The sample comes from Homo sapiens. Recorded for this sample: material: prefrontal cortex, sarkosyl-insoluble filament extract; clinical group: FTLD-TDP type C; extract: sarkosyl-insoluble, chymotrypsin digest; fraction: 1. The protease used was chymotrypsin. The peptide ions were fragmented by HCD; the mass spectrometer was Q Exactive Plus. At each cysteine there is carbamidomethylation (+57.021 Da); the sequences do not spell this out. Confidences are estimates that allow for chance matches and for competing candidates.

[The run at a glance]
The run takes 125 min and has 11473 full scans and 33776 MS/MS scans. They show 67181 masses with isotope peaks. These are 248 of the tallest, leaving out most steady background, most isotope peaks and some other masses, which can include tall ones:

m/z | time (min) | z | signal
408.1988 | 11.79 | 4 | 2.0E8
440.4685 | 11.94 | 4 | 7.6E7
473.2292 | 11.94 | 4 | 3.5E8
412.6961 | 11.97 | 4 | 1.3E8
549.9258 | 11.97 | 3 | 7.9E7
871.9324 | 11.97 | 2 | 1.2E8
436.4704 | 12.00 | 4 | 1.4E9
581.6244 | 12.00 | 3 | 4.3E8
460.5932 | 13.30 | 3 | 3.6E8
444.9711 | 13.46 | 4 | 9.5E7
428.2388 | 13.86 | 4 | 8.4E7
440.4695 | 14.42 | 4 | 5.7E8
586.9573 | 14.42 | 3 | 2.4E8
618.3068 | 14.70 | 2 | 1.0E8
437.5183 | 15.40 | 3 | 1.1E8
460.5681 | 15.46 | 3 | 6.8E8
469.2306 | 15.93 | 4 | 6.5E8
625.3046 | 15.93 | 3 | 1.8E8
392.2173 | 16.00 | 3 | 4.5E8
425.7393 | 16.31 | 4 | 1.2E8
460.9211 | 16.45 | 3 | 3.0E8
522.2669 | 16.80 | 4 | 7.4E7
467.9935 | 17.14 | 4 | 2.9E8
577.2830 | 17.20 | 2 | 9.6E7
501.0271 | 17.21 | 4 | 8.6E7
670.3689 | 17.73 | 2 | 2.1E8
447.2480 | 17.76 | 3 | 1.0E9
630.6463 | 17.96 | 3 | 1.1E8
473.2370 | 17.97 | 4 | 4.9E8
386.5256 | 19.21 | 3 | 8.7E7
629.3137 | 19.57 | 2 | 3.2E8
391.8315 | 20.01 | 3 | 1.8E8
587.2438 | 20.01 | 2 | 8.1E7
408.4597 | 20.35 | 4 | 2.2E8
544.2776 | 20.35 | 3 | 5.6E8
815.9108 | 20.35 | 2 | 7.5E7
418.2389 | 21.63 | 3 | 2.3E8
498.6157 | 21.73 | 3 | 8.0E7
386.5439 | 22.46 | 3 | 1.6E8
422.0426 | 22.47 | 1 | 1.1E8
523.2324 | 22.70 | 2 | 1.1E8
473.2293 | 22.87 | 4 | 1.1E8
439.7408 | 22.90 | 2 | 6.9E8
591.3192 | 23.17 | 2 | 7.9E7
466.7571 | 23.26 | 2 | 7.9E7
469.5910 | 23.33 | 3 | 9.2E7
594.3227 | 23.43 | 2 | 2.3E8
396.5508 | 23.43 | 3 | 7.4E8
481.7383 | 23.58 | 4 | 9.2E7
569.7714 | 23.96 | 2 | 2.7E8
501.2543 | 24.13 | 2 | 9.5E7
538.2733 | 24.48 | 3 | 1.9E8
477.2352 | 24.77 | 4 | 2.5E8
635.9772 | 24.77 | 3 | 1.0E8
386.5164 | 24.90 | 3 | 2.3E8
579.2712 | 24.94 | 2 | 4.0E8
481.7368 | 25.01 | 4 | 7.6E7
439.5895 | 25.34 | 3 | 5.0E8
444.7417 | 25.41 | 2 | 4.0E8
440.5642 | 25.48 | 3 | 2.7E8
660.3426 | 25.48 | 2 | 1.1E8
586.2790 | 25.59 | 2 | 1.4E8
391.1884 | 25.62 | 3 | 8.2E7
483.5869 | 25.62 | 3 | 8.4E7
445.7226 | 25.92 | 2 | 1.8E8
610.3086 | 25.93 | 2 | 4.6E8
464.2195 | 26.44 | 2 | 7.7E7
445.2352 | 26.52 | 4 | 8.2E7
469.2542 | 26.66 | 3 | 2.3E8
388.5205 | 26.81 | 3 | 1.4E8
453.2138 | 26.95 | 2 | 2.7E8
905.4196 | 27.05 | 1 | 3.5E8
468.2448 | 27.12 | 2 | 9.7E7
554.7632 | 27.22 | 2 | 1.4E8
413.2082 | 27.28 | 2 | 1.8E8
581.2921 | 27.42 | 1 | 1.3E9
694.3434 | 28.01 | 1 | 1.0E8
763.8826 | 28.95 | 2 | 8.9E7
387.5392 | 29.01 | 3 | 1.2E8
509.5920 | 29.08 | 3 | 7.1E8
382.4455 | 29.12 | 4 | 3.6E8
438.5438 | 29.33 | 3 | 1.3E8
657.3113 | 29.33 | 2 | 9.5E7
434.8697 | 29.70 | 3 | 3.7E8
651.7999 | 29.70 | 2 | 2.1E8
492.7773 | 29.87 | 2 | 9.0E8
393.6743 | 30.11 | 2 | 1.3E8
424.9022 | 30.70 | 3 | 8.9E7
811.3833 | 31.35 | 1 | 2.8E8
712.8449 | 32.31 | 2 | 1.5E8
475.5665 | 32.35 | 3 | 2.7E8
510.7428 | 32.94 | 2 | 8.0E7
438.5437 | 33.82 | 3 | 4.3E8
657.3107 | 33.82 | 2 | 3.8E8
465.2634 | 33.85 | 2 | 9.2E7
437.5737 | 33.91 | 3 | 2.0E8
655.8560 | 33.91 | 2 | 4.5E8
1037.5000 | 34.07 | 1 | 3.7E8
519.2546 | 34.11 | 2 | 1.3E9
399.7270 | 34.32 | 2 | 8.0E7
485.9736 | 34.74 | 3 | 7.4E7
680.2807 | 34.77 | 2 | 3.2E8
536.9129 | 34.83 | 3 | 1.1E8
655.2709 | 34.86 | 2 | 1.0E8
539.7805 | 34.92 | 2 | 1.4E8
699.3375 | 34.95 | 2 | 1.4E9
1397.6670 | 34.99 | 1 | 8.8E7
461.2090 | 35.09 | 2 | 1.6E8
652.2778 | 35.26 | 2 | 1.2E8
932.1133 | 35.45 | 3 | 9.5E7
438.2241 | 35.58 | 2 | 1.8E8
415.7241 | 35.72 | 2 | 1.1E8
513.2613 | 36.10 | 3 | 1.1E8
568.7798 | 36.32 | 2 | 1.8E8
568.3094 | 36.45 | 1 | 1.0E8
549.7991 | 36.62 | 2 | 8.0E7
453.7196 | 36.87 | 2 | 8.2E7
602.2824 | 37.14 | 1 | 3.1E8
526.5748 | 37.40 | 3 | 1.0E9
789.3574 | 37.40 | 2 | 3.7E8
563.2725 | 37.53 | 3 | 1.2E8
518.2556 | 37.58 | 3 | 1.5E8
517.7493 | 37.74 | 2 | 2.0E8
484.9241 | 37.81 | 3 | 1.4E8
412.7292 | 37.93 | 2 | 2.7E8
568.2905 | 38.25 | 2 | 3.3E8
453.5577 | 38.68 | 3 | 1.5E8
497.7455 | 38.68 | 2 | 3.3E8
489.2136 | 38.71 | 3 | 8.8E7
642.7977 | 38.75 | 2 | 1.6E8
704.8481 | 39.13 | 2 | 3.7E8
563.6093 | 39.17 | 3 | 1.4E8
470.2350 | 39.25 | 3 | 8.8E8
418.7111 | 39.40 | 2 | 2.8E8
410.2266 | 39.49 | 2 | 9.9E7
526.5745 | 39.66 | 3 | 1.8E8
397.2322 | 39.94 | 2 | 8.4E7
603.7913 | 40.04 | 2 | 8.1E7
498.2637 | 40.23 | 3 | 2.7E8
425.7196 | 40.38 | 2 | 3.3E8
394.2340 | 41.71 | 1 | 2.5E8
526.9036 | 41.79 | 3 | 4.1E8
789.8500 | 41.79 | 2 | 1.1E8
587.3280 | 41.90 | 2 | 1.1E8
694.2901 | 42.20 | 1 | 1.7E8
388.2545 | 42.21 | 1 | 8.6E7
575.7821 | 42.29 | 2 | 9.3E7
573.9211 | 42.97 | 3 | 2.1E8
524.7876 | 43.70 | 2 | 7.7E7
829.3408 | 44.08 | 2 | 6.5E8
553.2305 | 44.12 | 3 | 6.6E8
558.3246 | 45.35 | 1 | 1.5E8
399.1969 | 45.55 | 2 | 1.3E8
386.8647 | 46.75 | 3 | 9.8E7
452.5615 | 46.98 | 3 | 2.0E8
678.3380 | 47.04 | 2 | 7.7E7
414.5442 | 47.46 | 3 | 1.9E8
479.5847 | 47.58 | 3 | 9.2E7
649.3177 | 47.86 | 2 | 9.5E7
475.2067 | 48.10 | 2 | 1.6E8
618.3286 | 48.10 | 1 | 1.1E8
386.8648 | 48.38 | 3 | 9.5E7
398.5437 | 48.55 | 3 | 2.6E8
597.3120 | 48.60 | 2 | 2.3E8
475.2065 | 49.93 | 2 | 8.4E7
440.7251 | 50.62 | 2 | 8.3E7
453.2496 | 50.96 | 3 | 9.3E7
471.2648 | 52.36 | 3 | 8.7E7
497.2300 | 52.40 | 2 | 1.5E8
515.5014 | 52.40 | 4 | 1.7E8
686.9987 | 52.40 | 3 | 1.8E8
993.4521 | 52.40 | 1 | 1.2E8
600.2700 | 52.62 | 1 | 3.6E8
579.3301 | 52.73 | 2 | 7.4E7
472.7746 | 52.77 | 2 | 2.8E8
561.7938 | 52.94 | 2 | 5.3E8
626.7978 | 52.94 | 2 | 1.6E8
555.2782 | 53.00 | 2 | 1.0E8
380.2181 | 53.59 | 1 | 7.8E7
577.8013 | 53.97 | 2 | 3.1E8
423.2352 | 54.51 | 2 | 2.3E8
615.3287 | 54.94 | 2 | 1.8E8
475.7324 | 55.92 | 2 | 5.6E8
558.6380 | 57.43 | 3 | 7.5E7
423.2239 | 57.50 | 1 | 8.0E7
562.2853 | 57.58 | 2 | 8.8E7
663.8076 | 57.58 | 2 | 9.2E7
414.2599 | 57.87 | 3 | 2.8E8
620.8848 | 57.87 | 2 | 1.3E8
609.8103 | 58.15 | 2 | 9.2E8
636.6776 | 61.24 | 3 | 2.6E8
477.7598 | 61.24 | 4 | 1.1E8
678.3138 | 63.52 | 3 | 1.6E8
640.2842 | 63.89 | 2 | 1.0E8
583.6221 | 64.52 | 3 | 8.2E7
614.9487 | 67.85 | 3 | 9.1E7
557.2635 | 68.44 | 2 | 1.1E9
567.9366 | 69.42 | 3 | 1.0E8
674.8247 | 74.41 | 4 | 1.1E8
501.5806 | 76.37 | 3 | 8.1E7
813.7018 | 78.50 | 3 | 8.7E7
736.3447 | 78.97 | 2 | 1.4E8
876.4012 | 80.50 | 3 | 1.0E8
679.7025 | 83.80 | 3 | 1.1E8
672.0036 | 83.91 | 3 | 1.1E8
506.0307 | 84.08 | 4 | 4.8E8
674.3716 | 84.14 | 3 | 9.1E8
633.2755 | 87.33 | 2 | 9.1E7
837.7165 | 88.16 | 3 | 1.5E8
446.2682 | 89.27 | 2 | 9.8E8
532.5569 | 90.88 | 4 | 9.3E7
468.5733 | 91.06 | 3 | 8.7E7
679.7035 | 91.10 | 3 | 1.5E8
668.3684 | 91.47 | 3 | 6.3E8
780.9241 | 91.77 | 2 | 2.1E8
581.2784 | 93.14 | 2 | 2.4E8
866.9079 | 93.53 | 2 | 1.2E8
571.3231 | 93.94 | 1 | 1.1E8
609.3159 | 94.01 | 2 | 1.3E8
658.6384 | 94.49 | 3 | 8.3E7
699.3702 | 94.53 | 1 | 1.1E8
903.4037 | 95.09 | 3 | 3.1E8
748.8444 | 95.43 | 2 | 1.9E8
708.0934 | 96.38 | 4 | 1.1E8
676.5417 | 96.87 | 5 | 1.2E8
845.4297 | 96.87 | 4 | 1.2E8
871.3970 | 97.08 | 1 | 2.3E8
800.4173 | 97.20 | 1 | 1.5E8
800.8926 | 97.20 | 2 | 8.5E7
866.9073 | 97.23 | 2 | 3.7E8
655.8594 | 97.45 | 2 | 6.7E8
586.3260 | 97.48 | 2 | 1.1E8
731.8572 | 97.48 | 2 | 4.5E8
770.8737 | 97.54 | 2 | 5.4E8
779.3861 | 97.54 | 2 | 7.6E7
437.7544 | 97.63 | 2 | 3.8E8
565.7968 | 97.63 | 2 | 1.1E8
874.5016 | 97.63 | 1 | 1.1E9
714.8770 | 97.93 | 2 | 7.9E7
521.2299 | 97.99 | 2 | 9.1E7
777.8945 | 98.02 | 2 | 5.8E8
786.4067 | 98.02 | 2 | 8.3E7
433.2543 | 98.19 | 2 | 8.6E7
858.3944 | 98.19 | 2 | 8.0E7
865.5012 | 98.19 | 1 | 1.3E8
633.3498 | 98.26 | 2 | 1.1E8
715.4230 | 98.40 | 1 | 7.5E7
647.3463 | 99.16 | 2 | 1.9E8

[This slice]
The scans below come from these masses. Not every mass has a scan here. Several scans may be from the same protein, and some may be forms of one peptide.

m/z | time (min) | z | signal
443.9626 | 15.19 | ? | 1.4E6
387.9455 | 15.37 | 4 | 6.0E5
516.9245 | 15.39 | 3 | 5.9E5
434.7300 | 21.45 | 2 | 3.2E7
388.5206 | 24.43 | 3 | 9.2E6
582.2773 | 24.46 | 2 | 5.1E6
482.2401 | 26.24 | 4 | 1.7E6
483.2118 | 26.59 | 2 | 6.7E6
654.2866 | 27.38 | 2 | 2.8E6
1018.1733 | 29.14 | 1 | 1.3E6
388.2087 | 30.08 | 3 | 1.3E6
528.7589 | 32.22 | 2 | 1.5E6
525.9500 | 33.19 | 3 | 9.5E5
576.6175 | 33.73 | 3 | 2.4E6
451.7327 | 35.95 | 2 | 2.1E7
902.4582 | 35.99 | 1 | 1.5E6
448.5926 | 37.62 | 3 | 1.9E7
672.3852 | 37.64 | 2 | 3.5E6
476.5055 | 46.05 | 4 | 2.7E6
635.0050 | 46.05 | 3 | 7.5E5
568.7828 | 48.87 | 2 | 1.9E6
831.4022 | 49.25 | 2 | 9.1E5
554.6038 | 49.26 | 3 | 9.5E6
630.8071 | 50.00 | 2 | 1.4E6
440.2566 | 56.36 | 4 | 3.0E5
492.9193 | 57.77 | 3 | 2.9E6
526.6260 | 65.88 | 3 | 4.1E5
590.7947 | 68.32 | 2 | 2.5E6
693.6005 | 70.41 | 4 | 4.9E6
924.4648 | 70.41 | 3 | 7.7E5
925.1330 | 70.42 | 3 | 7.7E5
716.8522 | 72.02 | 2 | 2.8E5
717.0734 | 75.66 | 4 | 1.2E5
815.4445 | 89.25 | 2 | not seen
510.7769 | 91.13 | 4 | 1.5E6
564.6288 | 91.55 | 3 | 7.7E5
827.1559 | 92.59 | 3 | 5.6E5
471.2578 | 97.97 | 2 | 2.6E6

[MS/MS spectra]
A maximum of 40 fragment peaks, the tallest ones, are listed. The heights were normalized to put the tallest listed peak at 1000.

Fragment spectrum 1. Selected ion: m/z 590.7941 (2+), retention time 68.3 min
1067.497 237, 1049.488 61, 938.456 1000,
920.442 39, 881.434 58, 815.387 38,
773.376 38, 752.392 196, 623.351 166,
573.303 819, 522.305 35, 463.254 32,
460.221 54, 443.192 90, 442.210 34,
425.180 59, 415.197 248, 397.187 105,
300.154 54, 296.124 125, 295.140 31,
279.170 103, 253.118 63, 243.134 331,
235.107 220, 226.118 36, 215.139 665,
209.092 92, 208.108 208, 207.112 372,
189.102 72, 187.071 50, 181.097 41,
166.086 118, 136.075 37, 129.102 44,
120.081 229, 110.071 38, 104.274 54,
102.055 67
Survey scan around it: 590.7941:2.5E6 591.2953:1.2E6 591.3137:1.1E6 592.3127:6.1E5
Rank 1: LEGEETRLSF
P(correct): 0.99
Competing matches: none close
Source protein: Neurofilament light polypeptide (NEFL, P07196)
Marked peaks: y1 (166.086) | y2 (253.118) | y4 (522.305) | y5 (623.351) | y6 (752.392) | y7 (881.434) | y8 (938.456) | y9 (1067.497) | b2 (243.134) | b3 (300.154) | b7 (815.387) | y2-H2O (235.107) | y8-H2O (920.442) | y9-H2O (1049.488) | a2 (215.139) | EG internal (187.071) | Imm-E (102.055) | Imm-F (120.081)

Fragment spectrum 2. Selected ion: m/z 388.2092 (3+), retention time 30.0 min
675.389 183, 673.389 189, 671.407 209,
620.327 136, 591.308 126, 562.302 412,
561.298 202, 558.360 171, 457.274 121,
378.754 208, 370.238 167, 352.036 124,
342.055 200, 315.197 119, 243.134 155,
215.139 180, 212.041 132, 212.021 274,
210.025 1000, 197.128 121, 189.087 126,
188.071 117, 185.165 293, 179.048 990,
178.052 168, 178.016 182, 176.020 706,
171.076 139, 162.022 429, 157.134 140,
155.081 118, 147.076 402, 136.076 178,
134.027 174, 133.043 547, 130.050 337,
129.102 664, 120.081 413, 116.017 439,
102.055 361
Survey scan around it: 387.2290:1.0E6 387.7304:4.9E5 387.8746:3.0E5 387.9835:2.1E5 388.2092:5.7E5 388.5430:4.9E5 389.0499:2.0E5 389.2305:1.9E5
Rank 1: KAKTLEIEAC
P(correct): 0.90
Competing matches: none close
Source protein: Neurofilament light polypeptide (NEFL, P07196)
Marked peaks: y1 (179.048) | b6 (671.407) | b8^2 (457.274) | Imm-E (102.055) | Imm-C(cam) (133.043)

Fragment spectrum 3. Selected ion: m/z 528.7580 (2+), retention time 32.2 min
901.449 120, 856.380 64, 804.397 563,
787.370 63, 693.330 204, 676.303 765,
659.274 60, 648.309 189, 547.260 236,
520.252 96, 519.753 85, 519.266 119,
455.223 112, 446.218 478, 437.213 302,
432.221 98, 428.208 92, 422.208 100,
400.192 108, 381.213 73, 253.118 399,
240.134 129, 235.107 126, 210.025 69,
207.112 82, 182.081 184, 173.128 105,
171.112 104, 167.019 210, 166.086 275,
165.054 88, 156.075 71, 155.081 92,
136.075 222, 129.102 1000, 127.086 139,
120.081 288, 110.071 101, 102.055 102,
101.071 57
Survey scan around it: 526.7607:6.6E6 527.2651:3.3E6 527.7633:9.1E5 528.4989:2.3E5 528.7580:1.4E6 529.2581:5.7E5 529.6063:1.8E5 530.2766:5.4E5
Rank 1: RENFEKSF
P(correct): 0.99
Competing matches: none close
Source protein: Endoribonuclease LACTB2 (LACTB2, Q53H82)
Marked peaks: y1 (166.086) | y2 (253.118) | y3 (381.213) | b3 (400.192) | b4 (547.260) | b5 (676.303) | b6 (804.397) | b7^2 (446.218) | y2-H2O (235.107) | b5-NH3 (659.274) | b6-NH3 (787.370) | b7-H2O^2 (437.213) | a4 (519.266) | a5 (648.309) | parent-H2O^2 (519.753) | Imm-E (102.055) | Imm-F (120.081) | parent-H2O^2 M+1 (520.252)

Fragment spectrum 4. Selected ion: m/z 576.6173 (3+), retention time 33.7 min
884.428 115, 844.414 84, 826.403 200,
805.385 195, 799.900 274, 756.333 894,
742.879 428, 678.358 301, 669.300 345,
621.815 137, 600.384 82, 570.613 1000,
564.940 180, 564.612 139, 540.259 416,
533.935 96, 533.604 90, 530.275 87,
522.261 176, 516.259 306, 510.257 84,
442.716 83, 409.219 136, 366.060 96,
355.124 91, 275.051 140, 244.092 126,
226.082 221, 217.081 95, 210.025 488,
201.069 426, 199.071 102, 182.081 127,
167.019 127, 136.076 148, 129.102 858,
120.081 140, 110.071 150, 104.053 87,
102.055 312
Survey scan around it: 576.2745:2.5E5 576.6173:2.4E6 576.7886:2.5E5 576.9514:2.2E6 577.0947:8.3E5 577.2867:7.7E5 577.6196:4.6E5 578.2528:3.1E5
Rank 1: ENELRTTKSEMARY
P(correct): 0.99
Competing matches: none close
Source protein: Neurofilament light polypeptide (NEFL, P07196)
Marked peaks: y1 (182.081) | y3 (409.219) | y4 (540.259) | y5 (669.300) | y6 (756.333) | y7 (884.428) | y7^2 (442.716) | y10^2 (621.815) | y11^2 (678.358) | y12^2 (742.879) | y13^2 (799.900) | y13^3 (533.604) | b2 (244.092) | b7 (844.414) | b9^2 (530.275) | b2-H2O (226.082) | b3-H2O (355.124) | b7-H2O (826.403) | a1 (102.055) | parent-H2O^3 (570.613) | SE-H2O internal (199.071) | SE internal (217.081) | Imm-M (104.053) | Imm-Y (136.076) | y13^3 M+1 (533.935)

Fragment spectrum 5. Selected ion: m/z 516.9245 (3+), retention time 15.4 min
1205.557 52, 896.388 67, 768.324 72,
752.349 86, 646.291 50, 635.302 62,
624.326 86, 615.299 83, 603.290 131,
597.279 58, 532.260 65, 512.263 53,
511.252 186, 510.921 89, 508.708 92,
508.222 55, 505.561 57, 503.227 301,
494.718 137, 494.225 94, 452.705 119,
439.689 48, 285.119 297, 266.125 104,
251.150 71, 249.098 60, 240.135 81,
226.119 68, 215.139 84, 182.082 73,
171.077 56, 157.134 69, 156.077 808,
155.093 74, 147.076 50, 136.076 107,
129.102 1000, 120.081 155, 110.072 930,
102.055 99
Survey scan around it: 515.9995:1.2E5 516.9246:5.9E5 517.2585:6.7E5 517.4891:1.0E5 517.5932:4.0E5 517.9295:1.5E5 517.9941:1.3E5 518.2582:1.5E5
Rank 1: KNTPENLHEMAKH
P(correct): 0.90
Competing matches: none close
Source protein: Endoribonuclease LACTB2 (LACTB2, Q53H82)
Marked peaks: y1 (156.077) | y5 (615.299) | y6 (752.349) | y10 (1205.557) | y10^2 (603.290) | b9^2 (532.260) | y5-H2O (597.279) | b2-NH3 (226.119) | parent-H2O^3 (510.921) | parent-NH3^3 (511.252) | LH internal (251.150) | Imm-E (102.055) | Imm-H (110.072)

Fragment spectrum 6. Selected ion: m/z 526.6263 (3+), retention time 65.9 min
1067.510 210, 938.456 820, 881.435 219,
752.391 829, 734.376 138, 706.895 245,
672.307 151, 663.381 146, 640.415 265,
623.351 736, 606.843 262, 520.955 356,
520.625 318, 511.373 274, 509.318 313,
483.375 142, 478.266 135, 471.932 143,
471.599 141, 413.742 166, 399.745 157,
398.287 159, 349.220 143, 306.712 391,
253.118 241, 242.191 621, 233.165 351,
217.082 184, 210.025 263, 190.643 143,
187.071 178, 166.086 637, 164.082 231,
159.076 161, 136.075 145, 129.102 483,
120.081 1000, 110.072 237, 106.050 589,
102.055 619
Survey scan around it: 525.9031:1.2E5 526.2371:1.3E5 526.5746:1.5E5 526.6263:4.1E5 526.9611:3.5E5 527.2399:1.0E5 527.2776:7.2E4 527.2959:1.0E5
Compared with scan 1, this peptide measures about 397.28 Da heavier. Recurring here: scan 1's y1, y2, y5, y6, y7, y8 and y9. Moved by the same mass: scan 1's b2 to 640.415 (b5 here).
Rank 1: RKLLEGEETRLSF
P(correct): 0.99
Competing matches: none close
Source protein: Neurofilament light polypeptide (NEFL, P07196)
Marked peaks: y1 (166.086) | y2 (253.118) | y5 (623.351) | y6 (752.391) | y7 (881.435) | y8 (938.456) | y9 (1067.510) | b3 (398.287) | b4 (511.373) | b5 (640.415) | b6^2 (349.220) | b7^2 (413.742) | b8^2 (478.266) | b10^2 (606.843) | b11^2 (663.381) | b12^2 (706.895) | y6-H2O (734.376) | b3-H2O^2 (190.643) | a4 (483.375) | parent-H2O^3 (520.625) | parent-NH3^3 (520.955) | EG-CO internal (159.076) | EG internal (187.071) | Imm-E (102.055) | Imm-F (120.081)

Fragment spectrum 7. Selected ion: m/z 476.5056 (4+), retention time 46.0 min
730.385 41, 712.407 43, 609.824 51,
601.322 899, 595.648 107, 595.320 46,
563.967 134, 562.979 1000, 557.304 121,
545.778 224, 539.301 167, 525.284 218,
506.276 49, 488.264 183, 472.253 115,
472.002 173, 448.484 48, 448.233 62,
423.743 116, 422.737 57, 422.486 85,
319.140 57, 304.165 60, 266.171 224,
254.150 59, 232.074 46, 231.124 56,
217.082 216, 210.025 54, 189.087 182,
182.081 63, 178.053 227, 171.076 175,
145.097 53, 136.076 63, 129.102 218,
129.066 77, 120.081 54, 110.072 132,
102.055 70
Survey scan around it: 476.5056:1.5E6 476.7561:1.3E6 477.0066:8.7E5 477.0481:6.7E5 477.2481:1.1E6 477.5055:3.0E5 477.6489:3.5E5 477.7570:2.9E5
Rank 1: TDAVRAAKDEVSESRRL
P(correct): 0.99
Competing matches: none close
Source protein: Neurofilament light polypeptide (NEFL, P07196)
Marked peaks: y4^2 (266.171) | y7^2 (423.743) | y8^2 (488.264) | y9^2 (545.778) | y10^2 (609.824) | y13^3 (506.276) | y14^3 (539.301) | y15^3 (562.979) | y15^4 (422.486) | y16^3 (601.322) | b2 (217.082) | y6-NH3 (730.385) | a2 (189.087) | parent-H2O^4 (472.002) | parent-NH3^4 (472.253) | Imm-E (102.055) | y15^4 M+1 (422.737)

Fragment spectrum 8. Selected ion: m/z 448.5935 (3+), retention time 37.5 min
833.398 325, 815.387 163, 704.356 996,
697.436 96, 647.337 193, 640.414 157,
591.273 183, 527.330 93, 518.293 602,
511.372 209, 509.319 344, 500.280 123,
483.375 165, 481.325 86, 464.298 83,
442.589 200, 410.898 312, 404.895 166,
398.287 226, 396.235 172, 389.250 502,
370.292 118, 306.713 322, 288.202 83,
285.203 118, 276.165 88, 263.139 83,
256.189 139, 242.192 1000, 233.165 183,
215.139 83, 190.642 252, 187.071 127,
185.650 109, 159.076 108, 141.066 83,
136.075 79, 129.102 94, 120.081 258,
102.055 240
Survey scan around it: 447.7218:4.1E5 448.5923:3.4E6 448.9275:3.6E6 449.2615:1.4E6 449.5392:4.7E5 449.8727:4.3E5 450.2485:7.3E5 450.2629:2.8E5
Relative to scan 6, the neutral mass is about 234.10 Da lighter. Shared peaks include scan 6's b3, b4 and b5. Moved by the same mass: that scan's y5 to 389.250 (y3 here), y6 to 518.293 (y4 here), y7 to 647.337 (y5 here), y8 to 704.356 (y6 here), y9 to 833.398 (y7 here).
Rank 1: RKLLEGEETRL
P(correct): 0.99
Competing matches: none close
Source protein: Neurofilament light polypeptide (NEFL, P07196)
Marked peaks: y2 (288.202) | y3 (389.250) | y4 (518.293) | y5 (647.337) | y6 (704.356) | y7 (833.398) | b2 (285.203) | b3 (398.287) | b4 (511.372) | b4^2 (256.189) | b5 (640.414) | b6 (697.436) | y4-H2O (500.280) | y7-H2O (815.387) | b3-H2O^2 (190.642) | a3 (370.292) | a4 (483.375) | parent-H2O^3 (442.589) | EG-CO internal (159.076) | EG internal (187.071) | Imm-E (102.055)

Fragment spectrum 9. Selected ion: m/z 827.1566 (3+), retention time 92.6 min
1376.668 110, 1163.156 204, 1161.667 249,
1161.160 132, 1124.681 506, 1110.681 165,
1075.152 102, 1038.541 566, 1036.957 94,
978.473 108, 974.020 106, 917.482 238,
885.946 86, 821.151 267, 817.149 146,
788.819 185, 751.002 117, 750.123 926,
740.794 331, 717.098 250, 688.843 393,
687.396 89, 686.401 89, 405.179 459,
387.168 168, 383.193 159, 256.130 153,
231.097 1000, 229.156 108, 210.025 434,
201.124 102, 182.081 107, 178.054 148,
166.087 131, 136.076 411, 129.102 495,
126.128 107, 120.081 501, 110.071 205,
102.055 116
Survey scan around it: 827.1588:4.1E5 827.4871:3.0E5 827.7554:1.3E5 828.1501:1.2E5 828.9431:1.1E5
Rank 1: unknown

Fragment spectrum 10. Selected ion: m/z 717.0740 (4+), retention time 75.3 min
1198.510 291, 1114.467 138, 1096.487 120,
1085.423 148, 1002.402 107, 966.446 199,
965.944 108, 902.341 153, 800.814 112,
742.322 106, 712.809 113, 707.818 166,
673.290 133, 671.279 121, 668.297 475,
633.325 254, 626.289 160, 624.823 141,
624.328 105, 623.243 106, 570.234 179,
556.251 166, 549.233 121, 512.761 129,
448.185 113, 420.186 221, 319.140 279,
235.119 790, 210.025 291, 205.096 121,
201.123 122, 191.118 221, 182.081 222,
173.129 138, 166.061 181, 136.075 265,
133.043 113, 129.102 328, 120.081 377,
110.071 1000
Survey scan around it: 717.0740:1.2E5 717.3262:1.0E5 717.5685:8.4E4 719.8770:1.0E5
Rank 1: unidentified

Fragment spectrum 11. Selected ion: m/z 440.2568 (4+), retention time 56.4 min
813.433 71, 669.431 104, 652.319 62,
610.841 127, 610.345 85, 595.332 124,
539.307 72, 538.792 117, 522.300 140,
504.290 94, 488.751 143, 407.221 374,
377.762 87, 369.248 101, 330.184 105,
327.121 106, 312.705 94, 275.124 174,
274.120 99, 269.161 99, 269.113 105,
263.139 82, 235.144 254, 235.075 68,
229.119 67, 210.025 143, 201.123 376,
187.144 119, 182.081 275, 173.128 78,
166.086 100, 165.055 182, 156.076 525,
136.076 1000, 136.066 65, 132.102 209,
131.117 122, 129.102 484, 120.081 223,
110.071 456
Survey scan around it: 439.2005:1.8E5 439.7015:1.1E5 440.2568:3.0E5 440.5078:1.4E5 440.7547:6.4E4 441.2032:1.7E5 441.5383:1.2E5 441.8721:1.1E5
Rank 1: KIKADIIYPGHGPVIH
P(correct): 0.90
Competing matches: none close
Source protein: Endoribonuclease LACTB2 (LACTB2, Q53H82)
Marked peaks: y1 (156.076) | y2 (269.161) | y5 (522.300) | y6^2 (330.184) | y8 (813.433) | y8^2 (407.221) | y9^2 (488.751) | b6 (669.431) | b11-NH3^2 (610.345) | DI-CO internal (201.123) | DI internal (229.119) | Imm-H (110.071) | Imm-Y (136.076) | b11-NH3^2 M+1 (610.841)

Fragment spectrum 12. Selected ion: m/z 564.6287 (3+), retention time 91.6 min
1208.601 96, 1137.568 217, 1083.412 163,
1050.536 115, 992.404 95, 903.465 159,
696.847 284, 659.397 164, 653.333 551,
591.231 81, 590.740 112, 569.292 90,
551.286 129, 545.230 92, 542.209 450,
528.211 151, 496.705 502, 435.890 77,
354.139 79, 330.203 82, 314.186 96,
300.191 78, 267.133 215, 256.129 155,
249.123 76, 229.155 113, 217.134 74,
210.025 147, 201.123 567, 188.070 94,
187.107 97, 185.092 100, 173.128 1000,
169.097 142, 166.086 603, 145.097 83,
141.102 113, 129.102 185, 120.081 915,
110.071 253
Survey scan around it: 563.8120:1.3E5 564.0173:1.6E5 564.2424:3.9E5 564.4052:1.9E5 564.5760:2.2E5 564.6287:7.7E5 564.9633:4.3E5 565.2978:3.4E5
Rank 1: unknown

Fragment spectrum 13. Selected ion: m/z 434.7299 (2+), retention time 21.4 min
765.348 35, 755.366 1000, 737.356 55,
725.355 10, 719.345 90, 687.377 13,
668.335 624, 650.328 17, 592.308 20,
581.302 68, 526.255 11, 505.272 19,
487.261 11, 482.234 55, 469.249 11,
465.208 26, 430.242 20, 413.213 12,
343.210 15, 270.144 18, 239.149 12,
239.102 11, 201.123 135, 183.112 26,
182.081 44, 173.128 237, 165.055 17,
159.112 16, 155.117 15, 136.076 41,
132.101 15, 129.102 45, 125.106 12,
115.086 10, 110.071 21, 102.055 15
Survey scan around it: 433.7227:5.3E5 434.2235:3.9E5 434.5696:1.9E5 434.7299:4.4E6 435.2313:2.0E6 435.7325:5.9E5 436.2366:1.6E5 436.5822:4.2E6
Rank 1: ISSVRSGY
P(correct): 0.99
Competing matches: none close
Source protein: Neurofilament light polypeptide (NEFL, P07196)
Marked peaks: y1 (182.081) | y2 (239.102) | y4 (482.234) | y5 (581.302) | y6 (668.335) | y7 (755.366) | b2 (201.123) | b7 (687.377) | y4-NH3 (465.208) | y6-H2O (650.328) | y7-H2O (737.356) | b2-H2O (183.112) | b3-H2O (270.144) | a2 (173.128) | SVR internal (343.210) | SSVR internal (430.242) | Imm-Y (136.076)

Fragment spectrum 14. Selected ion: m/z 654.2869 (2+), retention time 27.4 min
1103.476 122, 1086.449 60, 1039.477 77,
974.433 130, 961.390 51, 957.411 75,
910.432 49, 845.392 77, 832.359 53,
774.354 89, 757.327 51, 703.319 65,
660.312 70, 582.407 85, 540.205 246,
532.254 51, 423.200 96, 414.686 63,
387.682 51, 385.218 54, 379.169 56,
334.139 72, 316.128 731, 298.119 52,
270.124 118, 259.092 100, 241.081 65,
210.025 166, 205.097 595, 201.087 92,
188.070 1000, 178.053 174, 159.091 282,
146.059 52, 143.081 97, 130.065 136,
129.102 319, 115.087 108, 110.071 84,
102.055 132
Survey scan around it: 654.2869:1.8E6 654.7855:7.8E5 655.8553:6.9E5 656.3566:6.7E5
Rank 1: AAKNM(+15.99)QNAEEW
P(correct): 0.99
Competing matches: none close
Source protein: Neurofilament light polypeptide (NEFL, P07196)
Marked peaks: y1 (205.097) | y2 (334.139) | b2 (143.081) | b4 (385.218) | b5 (532.254) | b6 (660.312) | b7 (774.354) | b7^2 (387.682) | b8 (845.392) | b8^2 (423.200) | b9 (974.433) | b10 (1103.476) | y2-H2O (316.128) | b7-NH3 (757.327) | b7-NH3^2 (379.169) | b8-NH3^2 (414.686) | b9-CH4SO (910.432) | b9-NH3 (957.411) | b10-CH4SO (1039.477) | b10-NH3 (1086.449) | a2 (115.087) | AE internal (201.087) | EE-H2O internal (241.081) | EE internal (259.092) | Imm-E (102.055) | Imm-W (159.091)

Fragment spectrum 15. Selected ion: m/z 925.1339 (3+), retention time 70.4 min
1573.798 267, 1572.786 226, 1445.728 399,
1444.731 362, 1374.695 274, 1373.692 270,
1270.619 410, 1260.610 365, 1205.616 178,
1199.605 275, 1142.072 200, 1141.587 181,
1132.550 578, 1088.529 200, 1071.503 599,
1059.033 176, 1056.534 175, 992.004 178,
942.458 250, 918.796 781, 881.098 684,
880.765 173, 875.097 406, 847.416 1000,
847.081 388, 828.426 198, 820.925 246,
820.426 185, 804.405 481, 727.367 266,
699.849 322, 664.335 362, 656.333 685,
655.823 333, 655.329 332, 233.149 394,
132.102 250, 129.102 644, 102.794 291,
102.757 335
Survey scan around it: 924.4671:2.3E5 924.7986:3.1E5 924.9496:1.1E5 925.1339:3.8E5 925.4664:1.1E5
Rank 1: RLAAEDATNEKQALQGEREGLEETL with an M+2 precursor
P(correct): 0.99
Competing matches: none close
Source protein: Neurofilament light polypeptide (NEFL, P07196)
Marked peaks: y1 (132.102) | y2 (233.149) | y10 (1132.550) | y11 (1260.610) | y12 (1373.692) | y13 (1444.731) | y14 (1572.786) | b6 (656.333) | b7 (727.367) | b8 (828.426) | b9 (942.458) | b10 (1071.503) | b11 (1199.605) | b12^2 (664.335) | b13^2 (699.849) | b15^2 (820.426) | b22^2 (1205.616) | b12-H2O^2 (655.329) | b12-NH3^2 (655.823) | parent-NH3^3 (918.796) | b15^2 M+1 (820.925) | y12 M+1 (1374.695) | y13 M+1 (1445.728) | y14 M+1 (1573.798)

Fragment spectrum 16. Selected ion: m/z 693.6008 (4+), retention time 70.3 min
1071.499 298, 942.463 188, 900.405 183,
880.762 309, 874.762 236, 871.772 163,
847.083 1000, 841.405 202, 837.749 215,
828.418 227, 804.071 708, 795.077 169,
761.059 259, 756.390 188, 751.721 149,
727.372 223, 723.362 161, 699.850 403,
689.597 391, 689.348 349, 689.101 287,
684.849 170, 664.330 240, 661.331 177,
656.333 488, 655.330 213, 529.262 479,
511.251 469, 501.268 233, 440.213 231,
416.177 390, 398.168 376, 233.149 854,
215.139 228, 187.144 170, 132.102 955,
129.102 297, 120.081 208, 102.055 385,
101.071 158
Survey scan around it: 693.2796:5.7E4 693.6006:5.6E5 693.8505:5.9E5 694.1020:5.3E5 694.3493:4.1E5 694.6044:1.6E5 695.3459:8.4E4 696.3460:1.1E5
Rank 1: RLAAEDATNEKQALQGEREGLEETL
P(correct): 0.99
Competing matches: none close
Source protein: Neurofilament light polypeptide (NEFL, P07196)
Marked peaks: y1 (132.102) | y2 (233.149) | y6 (661.331) | b6 (656.333) | b7 (727.372) | b8 (828.418) | b9 (942.463) | b10 (1071.499) | b12^2 (664.330) | b13^2 (699.850) | b14^2 (756.390) | b20^3 (723.362) | b21^3 (761.059) | b22^3 (804.071) | b23^3 (847.083) | b24^3 (880.762) | y2-H2O (215.139) | y9-H2O^2 (529.262) | b12-H2O^2 (655.330) | parent-H2O^4 (689.101) | parent-NH3^4 (689.348) | ATNE internal (416.177) | Imm-Q (101.071) | Imm-E (102.055) | parent-NH3^4 M+1 (689.597)

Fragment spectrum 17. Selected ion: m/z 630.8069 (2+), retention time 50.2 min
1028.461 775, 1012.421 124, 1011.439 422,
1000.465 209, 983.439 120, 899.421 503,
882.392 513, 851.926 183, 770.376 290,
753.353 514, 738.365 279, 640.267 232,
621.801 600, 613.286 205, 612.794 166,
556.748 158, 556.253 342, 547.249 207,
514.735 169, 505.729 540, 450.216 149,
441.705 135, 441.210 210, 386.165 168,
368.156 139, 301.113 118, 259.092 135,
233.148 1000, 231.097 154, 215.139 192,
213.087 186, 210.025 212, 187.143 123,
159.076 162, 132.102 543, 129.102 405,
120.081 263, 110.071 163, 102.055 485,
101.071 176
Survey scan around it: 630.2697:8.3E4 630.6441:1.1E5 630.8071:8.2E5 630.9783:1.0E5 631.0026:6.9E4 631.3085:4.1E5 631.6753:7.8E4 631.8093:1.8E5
Rank 1: QGEREGLEETL
P(correct): 0.90
Competing matches: none close
Source protein: Neurofilament light polypeptide (NEFL, P07196)
Marked peaks: y1 (132.102) | y2 (233.148) | b7 (770.376) | b8 (899.421) | b8^2 (450.216) | b9 (1028.461) | b9^2 (514.735) | y2-H2O (215.139) | b6-NH3 (640.267) | b7-NH3 (753.353) | b8-NH3 (882.392) | b8-H2O^2 (441.210) | b8-NH3^2 (441.705) | b9-NH3 (1011.439) | b9-H2O^2 (505.729) | b10-H2O^2 (556.253) | b10-NH3^2 (556.748) | a1 (101.071) | a9 (1000.465) | parent-H2O^2 (621.801) | ET-H2O internal (213.087) | ET internal (231.097) | EE internal (259.092) | Imm-E (102.055)

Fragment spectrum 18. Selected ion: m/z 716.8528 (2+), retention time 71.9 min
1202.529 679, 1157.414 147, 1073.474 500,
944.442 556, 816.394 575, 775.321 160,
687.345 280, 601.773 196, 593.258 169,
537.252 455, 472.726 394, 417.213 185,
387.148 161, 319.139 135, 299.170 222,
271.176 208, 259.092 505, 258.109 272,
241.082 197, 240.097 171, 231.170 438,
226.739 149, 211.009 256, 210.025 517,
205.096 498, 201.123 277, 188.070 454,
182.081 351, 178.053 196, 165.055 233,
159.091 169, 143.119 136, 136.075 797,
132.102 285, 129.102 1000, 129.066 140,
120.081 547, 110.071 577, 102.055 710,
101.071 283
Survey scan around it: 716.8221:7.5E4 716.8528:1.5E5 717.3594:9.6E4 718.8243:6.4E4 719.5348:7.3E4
Rank 1: AGGLKEMEQEEVL
P(correct): 0.99
Competing matches: none close
Source protein: Kelch-like protein 22 (KLHL22, Q53GT1)
Marked peaks: y1 (132.102) | y2 (231.170) | b2 (129.066) | b4 (299.170) | b7 (687.345) | b8 (816.394) | b9 (944.442) | b9^2 (472.726) | b10 (1073.474) | b10^2 (537.252) | b11 (1202.529) | b11^2 (601.773) | b11-NH3^2 (593.258) | a2 (101.071) | a4 (271.176) | EQE internal (387.148) | Imm-E (102.055)

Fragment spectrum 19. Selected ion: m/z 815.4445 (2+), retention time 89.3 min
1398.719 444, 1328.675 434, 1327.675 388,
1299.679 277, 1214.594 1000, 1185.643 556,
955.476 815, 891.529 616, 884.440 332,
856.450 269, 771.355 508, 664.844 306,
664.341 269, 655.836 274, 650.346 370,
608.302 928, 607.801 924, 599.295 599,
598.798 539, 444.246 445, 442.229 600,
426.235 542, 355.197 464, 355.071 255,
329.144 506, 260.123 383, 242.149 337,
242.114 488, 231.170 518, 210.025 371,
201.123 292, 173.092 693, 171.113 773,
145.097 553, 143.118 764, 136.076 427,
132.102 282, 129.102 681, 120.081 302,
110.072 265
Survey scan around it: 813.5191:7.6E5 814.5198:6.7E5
Rank 1: TASLAPRMSNQGIAVL with an M+1 precursor
P(correct): 0.90
Competing matches: none close
Source protein: Kelch-like protein 22 (KLHL22, Q53GT1)
Marked peaks: y1 (132.102) | y2 (231.170) | y11 (1185.643) | b2 (173.092) | b3 (260.123) | b5 (444.246) | b12 (1214.594) | b12^2 (607.801) | b13 (1327.675) | b13^2 (664.341) | b14 (1398.719) | b3-H2O (242.114) | b4-H2O (355.197) | b5-H2O (426.235) | b12-H2O^2 (598.798) | b12-NH3^2 (599.295) | b13-NH3^2 (655.836) | a2 (145.097) | a13 (1299.679) | GI-CO internal (143.118) | GI internal (171.113) | SL internal (201.123) | GIA internal (242.149) | b12^2 M+1 (608.302) | b13^2 M+1 (664.844) | b13 M+1 (1328.675)

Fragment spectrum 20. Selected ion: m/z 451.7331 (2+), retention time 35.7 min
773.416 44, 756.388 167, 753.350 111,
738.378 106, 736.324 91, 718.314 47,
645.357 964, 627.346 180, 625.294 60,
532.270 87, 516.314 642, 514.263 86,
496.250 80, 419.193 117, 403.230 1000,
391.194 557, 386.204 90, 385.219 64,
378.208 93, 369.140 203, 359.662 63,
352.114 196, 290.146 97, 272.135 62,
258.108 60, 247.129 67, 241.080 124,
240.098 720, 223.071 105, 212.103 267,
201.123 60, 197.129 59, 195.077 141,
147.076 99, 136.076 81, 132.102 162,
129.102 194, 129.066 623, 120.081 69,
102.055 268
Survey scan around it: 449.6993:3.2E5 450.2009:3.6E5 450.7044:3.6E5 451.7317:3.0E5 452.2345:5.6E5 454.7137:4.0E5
Rank 1: EQEIRDL
P(correct): 0.99
Competing matches: none close
Source protein: Neurofilament light polypeptide (NEFL, P07196) (or a close relative)
Marked peaks: y1 (132.102) | y2 (247.129) | y3 (403.230) | y4 (516.314) | y5 (645.357) | y6 (773.416) | b2 (258.108) | y3-H2O (385.219) | y3-NH3 (386.204) | y5-H2O (627.346) | y6-NH3 (756.388) | y6-H2O^2 (378.208) | b2-H2O (240.098) | b2-NH3 (241.080) | b3-H2O (369.140) | b6-H2O (753.350) | a1 (102.055) | RD internal (272.135) | EIRD internal (514.263)

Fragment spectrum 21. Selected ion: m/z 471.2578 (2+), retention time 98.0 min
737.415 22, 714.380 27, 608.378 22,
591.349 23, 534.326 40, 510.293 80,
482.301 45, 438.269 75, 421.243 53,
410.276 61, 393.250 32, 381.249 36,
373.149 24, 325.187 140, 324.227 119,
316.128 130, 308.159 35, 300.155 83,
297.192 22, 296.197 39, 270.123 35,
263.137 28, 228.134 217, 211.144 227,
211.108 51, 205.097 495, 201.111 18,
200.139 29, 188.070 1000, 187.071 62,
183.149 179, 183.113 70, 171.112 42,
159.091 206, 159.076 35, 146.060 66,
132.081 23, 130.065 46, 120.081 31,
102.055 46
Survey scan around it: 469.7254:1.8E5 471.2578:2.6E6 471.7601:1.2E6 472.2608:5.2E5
Rank 1: LNPLLGEW
P(correct): 0.98
Competing matches: none close
Source protein: Kelch-like protein 22 (KLHL22, Q53GT1)
Marked peaks: y1 (205.097) | y6 (714.380) | b2 (228.134) | b3 (325.187) | b4 (438.269) | b6 (608.378) | b7 (737.415) | y2-H2O (316.128) | y3-H2O (373.149) | b2-NH3 (211.108) | b3-NH3 (308.159) | b4-NH3 (421.243) | b5-NH3 (534.326) | b6-NH3 (591.349) | a2 (200.139) | a3 (297.192) | a4 (410.276) | GE-CO internal (159.076) | LG internal (171.112) | PL-CO internal (183.149) | GE internal (187.071) | PL internal (211.144) | LGE internal (300.155) | PLL internal (324.227) | PLLG internal (381.249) | PLLGE internal (510.293) | Imm-E (102.055) | Imm-W (159.091)

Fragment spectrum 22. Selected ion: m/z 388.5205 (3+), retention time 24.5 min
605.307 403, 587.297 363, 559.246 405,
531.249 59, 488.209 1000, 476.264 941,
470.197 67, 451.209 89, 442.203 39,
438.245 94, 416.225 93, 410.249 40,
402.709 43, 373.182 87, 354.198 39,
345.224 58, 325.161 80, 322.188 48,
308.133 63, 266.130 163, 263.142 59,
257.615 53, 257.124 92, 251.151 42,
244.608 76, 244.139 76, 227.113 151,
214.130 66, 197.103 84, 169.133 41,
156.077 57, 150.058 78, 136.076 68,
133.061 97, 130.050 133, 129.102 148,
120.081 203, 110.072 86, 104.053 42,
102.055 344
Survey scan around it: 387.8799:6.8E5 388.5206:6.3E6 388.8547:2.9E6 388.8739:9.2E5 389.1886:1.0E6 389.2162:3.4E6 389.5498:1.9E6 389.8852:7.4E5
Rank 1: SREDAEGRLM
P(correct): 0.99
Competing matches: none close
Source protein: Neurofilament light polypeptide (NEFL, P07196)
Marked peaks: y1 (150.058) | y2 (263.142) | y4 (476.264) | y5 (605.307) | b2 (244.139) | b3 (373.182) | b4 (488.209) | b4^2 (244.608) | b5 (559.246) | b8^2 (451.209) | y5-H2O (587.297) | b2-NH3 (227.113) | b4-H2O (470.197) | b8-H2O^2 (442.203) | a5 (531.249) | GR internal (214.130) | Imm-E (102.055) | Imm-M (104.053)

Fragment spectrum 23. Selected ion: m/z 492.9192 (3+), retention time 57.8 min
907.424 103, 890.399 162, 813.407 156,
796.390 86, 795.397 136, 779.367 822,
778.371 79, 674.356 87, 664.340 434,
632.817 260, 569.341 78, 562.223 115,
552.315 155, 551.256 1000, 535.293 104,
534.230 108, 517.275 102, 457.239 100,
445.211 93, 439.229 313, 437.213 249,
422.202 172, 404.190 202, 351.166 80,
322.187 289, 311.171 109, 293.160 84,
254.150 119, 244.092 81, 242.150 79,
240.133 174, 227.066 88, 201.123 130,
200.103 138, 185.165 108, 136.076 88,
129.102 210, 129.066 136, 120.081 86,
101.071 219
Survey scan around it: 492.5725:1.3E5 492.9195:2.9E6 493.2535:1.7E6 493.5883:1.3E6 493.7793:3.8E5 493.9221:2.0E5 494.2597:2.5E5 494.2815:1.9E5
Rank 1: EKAQLQDLNDRF
P(correct): 0.99
Competing matches: none close
Source protein: Neurofilament light polypeptide (NEFL, P07196)
Marked peaks: y2 (322.187) | y3 (437.213) | y4 (551.256) | y5 (664.340) | y6 (779.367) | y7 (907.424) | y11^2 (674.356) | b4 (457.239) | b7 (813.407) | y4-NH3 (534.230) | y7-NH3 (890.399) | y7-H2O^2 (445.211) | b2-H2O (240.133) | b3-H2O (311.171) | b4-H2O (439.229) | b5-H2O (552.315) | b7-H2O (795.397) | AQ internal (200.103) | QL internal (242.150) | QD internal (244.092) | Imm-Q (101.071) | Imm-F (120.081)

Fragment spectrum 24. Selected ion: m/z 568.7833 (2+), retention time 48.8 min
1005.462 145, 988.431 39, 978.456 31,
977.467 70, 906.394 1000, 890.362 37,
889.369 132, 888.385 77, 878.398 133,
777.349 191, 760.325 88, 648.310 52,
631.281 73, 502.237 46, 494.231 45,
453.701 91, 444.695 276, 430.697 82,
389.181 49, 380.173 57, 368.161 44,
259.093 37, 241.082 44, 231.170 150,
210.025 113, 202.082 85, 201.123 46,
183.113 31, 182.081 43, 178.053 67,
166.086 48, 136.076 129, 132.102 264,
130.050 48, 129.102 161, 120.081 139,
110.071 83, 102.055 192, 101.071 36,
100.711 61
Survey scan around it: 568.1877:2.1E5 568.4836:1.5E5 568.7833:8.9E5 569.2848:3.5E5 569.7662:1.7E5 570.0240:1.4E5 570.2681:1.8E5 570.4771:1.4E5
Rank 1: QARYEEEVL
P(correct): 0.99
Competing matches: none close
Source protein: Neurofilament light polypeptide (NEFL, P07196)
Marked peaks: y1 (132.102) | y2 (231.170) | b5 (648.310) | b6 (777.349) | b6^2 (389.181) | b7 (906.394) | b7^2 (453.701) | b8 (1005.462) | b4-NH3 (502.237) | b5-NH3 (631.281) | b6-NH3 (760.325) | b6-H2O^2 (380.173) | b7-H2O (888.385) | b7-NH3 (889.369) | b7-H2O^2 (444.695) | b8-NH3 (988.431) | b8-H2O^2 (494.231) | a1 (101.071) | a7 (878.398) | a8 (977.467) | EE-H2O internal (241.082) | EE internal (259.093) | Imm-E (102.055) | Imm-Y (136.076)

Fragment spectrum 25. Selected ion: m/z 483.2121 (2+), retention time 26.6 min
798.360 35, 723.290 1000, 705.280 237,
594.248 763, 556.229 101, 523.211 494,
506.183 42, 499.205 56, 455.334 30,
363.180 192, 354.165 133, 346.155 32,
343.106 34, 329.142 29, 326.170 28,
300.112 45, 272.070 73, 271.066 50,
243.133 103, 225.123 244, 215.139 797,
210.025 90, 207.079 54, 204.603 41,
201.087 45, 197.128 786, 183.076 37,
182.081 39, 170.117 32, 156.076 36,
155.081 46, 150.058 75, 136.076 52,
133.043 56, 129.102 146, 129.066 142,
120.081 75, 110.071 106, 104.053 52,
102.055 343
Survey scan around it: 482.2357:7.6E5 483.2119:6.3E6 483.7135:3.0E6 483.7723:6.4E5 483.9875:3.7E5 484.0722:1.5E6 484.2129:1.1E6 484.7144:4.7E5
Rank 1: EIEACRGM
P(correct): 0.99
Competing matches: none close
Source protein: Neurofilament light polypeptide (NEFL, P07196)
Marked peaks: y1 (150.058) | y2 (207.079) | y3 (363.180) | y4 (523.211) | y5 (594.248) | y6 (723.290) | b2 (243.133) | y3-NH3 (346.155) | y4-NH3 (506.183) | y6-H2O (705.280) | b2-H2O (225.123) | b3-H2O (354.165) | b7-H2O (798.360) | a1 (102.055) | a2 (215.139) | EA-H2O internal (183.076) | EA internal (201.087) | Imm-M (104.053) | Imm-C(cam) (133.043)

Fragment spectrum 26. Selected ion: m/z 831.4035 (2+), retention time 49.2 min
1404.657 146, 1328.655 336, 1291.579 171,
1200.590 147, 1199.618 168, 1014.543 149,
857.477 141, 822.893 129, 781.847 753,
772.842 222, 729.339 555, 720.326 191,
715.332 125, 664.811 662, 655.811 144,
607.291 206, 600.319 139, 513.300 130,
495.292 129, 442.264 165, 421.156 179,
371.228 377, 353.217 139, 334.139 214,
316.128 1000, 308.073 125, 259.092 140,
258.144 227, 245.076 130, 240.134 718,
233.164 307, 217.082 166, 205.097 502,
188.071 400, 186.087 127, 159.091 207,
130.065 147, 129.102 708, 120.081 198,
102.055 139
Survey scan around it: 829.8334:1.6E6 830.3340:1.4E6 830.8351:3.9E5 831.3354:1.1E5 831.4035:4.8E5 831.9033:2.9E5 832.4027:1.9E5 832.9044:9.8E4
Compared with scan 14, this peptide measures about 354.23 Da heavier. Shared peaks include scan 14's y1 and y2. Moved by the same mass, divided by the ion's charge: that scan's b6 to 1014.543 (b9 here), b8 to 1199.618 (b11 here), b8^2 to 600.319 (b11^2 here), b9 to 1328.655 (b12 here).
Rank 1: EKLAAKNMQNAEEW
P(correct): 0.99
Competing matches: none close
Source protein: Neurofilament light polypeptide (NEFL, P07196)
Marked peaks: y1 (205.097) | y2 (334.139) | y11 (1291.579) | y12 (1404.657) | b2 (258.144) | b3 (371.228) | b4 (442.264) | b5 (513.300) | b9 (1014.543) | b11 (1199.618) | b11^2 (600.319) | b12 (1328.655) | y2-H2O (316.128) | b2-H2O (240.134) | b3-H2O (353.217) | b5-H2O (495.292) | a1 (102.055) | parent-NH3^2 (822.893) | NA internal (186.087) | EE internal (259.092) | Imm-W (159.091)

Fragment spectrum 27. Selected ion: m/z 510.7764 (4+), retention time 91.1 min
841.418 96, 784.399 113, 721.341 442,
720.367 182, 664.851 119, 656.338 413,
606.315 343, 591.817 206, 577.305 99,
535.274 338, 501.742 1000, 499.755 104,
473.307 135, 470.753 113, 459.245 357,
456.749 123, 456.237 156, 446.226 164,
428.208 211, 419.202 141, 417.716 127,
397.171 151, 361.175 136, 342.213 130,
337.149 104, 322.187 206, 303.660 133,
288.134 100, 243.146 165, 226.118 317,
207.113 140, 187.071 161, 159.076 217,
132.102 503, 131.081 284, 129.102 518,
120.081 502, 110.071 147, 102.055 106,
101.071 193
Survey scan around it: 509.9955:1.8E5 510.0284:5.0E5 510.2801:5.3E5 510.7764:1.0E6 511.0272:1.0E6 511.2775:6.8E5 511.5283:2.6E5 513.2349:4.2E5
Rank 1: ASFIERVHELEQQNKVL
P(correct): 0.99
Competing matches: none close
Source protein: Neurofilament light polypeptide (NEFL, P07196)
Marked peaks: y1 (132.102) | y4 (473.307) | b2 (159.076) | b8^2 (470.753) | b9^2 (535.274) | b10^2 (591.817) | b11^2 (656.338) | b12^2 (720.367) | b13^2 (784.399) | b14^2 (841.418) | b3-H2O (288.134) | a2 (131.081) | NKV internal (342.213) | Imm-Q (101.071) | Imm-E (102.055) | Imm-H (110.071) | Imm-F (120.081)

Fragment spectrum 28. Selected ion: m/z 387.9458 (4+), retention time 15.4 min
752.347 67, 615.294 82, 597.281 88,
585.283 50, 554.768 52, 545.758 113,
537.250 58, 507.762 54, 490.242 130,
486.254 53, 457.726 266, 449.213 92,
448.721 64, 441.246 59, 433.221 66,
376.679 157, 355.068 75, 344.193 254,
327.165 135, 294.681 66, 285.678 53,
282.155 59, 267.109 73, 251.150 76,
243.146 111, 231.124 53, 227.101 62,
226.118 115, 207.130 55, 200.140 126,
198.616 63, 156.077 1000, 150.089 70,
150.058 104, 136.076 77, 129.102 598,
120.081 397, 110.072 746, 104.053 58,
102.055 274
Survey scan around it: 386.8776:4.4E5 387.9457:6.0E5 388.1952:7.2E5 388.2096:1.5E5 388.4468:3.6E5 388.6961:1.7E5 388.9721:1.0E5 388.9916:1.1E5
Same neutral mass as scan 5, at another charge and at about the same time. The peaks in common include that scan's y1, y5 and y6.
Rank 1: KNTPENLHEMAKH
P(correct): 0.99
Competing matches: none close
Source protein: Endoribonuclease LACTB2 (LACTB2, Q53H82)
Marked peaks: y1 (156.077) | y4 (486.254) | y5 (615.294) | y6 (752.347) | y6^2 (376.679) | y7^2 (433.221) | y8^2 (490.242) | y8^3 (327.165) | y9^2 (554.768) | b2 (243.146) | b3 (344.193) | b4 (441.246) | y5-H2O (597.281) | y9-H2O^2 (545.758) | b2-NH3 (226.118) | AK internal (200.140) | PE internal (227.101) | LH internal (251.150) | HE internal (267.109) | Imm-E (102.055) | Imm-M (104.053) | Imm-H (110.072)

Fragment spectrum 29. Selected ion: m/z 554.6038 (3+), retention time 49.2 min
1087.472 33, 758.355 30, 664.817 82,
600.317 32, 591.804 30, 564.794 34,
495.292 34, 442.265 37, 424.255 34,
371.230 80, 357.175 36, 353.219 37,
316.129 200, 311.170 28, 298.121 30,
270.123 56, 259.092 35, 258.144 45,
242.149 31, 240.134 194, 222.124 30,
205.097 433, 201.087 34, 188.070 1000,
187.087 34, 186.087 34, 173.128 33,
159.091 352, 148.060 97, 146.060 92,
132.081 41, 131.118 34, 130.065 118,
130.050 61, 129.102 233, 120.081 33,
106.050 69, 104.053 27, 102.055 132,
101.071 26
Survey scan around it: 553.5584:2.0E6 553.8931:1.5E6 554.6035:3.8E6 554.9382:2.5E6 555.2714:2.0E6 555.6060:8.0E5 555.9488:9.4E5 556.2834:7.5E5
The same neutral mass as scan 26, in a different charge state and at about the same time. The peaks in common include scan 26's b2, b3, b4, b11^2 and y1.
Rank 1: EKLAAKNMQNAEEW
P(correct): 0.90
Competing matches: none close
Source protein: Neurofilament light polypeptide (NEFL, P07196)
Marked peaks: y1 (205.097) | b2 (258.144) | b3 (371.230) | b4 (442.265) | b10^2 (564.794) | b11^2 (600.317) | y1-H2O (187.087) | y2-H2O (316.129) | b2-H2O (240.134) | b3-H2O (353.219) | b4-H2O (424.255) | b5-H2O (495.292) | b11-NH3^2 (591.804) | a1 (102.055) | NA internal (186.087) | AE internal (201.087) | EE internal (259.092) | Imm-Q (101.071) | Imm-M (104.053) | Imm-W (159.091)

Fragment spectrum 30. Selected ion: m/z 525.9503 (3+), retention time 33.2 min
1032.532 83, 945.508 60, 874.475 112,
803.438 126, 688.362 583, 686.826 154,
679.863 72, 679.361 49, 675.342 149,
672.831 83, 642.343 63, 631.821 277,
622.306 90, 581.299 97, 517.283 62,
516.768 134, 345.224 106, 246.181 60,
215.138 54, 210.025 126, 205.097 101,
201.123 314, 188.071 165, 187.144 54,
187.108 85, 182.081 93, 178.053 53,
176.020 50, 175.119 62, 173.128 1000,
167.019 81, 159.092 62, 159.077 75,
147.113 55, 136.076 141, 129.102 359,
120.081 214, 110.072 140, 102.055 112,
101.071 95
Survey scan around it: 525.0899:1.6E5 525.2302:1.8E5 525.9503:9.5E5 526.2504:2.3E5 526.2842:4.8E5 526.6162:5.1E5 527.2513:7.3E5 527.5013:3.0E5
Rank 1: TVLTESAAKNTDAVR
P(correct): 0.99
Competing matches: none close
Source protein: Neurofilament light polypeptide (NEFL, P07196)
Marked peaks: y1 (175.119) | y3 (345.224) | y6 (675.342) | y7 (803.438) | y8 (874.475) | y9 (945.508) | y11^2 (581.299) | y12^2 (631.821) | y13^2 (688.362) | b2 (201.123) | y13-H2O^2 (679.361) | a2 (173.128) | SA internal (159.077) | LT-CO internal (187.144) | LT internal (215.138) | Imm-E (102.055) | y13-H2O^2 M+1 (679.863)

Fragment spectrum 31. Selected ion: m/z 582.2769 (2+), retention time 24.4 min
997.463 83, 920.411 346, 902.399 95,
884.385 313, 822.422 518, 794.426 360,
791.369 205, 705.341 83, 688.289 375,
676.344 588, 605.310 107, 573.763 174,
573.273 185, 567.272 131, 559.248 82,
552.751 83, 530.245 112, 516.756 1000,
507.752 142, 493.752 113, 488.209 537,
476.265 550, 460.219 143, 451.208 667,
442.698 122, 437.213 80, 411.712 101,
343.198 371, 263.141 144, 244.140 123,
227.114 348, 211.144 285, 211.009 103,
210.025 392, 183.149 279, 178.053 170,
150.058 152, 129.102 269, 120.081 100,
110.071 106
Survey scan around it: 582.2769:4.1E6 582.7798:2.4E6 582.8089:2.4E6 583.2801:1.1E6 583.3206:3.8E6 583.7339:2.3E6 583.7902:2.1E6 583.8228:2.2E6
Same neutral mass as scan 22, at another charge and at about the same time. Shared peaks include scan 22's b2, b4, b5, b8^2, y1, y2, y4 and y5.
Rank 1: SREDAEGRLM
P(correct): 0.99
Competing matches: none close
Source protein: Neurofilament light polypeptide (NEFL, P07196)
Marked peaks: y1 (150.058) | y2 (263.141) | y4 (476.265) | y5 (605.310) | y6 (676.344) | y7 (791.369) | y8 (920.411) | b2 (244.140) | b4 (488.209) | b5 (559.248) | b6 (688.289) | b8^2 (451.208) | b9^2 (507.752) | y8-H2O (902.399) | y9-NH3^2 (530.245) | b2-NH3 (227.114) | b8-NH3 (884.385) | b8-NH3^2 (442.698) | b9-NH3 (997.463) | parent-H2O^2 (573.273) | parent-NH3^2 (573.763)

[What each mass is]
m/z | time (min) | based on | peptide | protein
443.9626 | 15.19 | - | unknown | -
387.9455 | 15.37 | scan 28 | KNTPENLHEMAKH | LACTB2
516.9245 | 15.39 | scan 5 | KNTPENLHEMAKH | LACTB2
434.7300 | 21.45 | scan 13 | ISSVRSGY | NEFL
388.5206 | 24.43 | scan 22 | SREDAEGRLM | NEFL
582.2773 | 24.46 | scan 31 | SREDAEGRLM | NEFL
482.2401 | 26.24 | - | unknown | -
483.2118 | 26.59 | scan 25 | EIEACRGM | NEFL
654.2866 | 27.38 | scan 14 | AAKNM(+15.99)QNAEEW | NEFL
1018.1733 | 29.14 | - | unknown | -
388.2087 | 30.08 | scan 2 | KAKTLEIEAC | NEFL
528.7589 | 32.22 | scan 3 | RENFEKSF | LACTB2
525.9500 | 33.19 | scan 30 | TVLTESAAKNTDAVR | NEFL
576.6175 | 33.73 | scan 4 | ENELRTTKSEMARY | NEFL
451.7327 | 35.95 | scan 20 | EQEIRDL | NEFL (or a close relative)
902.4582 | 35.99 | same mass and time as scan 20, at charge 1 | EQEIRDL | NEFL (or a close relative)
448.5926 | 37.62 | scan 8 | RKLLEGEETRL | NEFL
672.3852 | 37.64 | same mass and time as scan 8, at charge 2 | RKLLEGEETRL | NEFL
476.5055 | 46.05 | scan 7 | TDAVRAAKDEVSESRRL | NEFL
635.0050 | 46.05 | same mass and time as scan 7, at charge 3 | TDAVRAAKDEVSESRRL | NEFL
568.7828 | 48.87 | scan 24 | QARYEEEVL | NEFL
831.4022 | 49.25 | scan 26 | EKLAAKNMQNAEEW | NEFL
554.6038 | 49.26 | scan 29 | EKLAAKNMQNAEEW | NEFL
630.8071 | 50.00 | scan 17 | QGEREGLEETL | NEFL
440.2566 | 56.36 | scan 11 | KIKADIIYPGHGPVIH | LACTB2
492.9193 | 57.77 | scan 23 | EKAQLQDLNDRF | NEFL
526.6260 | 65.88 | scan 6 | RKLLEGEETRLSF | NEFL
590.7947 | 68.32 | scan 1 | LEGEETRLSF | NEFL
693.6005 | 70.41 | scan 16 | RLAAEDATNEKQALQGEREGLEETL | NEFL
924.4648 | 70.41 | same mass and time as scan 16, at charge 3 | RLAAEDATNEKQALQGEREGLEETL | NEFL
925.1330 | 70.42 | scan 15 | RLAAEDATNEKQALQGEREGLEETL with an M+2 precursor | NEFL
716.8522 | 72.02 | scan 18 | AGGLKEMEQEEVL | KLHL22
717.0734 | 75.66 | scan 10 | unknown | -
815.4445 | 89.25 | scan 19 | TASLAPRMSNQGIAVL with an M+1 precursor | KLHL22
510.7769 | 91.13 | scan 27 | ASFIERVHELEQQNKVL | NEFL
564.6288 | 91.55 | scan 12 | unknown | -
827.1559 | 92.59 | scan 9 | unknown | -
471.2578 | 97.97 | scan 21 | LNPLLGEW | KLHL22

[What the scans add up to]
- Scans 1, 2, 4, 6, 7, 8, 13, 14, 15, 16, 17, 20, 22, 23, 24, 25, 26, 27, 29, 30 and 31: 18 peptides of Neurofilament light polypeptide (NEFL, P07196). These scans cover residues 26-33, 90-118, 140-171, 175-193, 266-279, 285-311, 313-325, 355-368 and 390-402 of its 543 residues. 1 of the peptides could also come from a close relative.
- Scans 3, 5, 11 and 28: 3 peptides of Endoribonuclease LACTB2 (LACTB2, Q53H82). These scans cover residues 189-204, 229-236 and 247-259 of its 288 residues.
- Scans 18, 19 and 21: 3 peptides of Kelch-like protein 22 (KLHL22, Q53GT1). These scans cover residues 80-92, 321-328 and 332-347 of its 634 residues.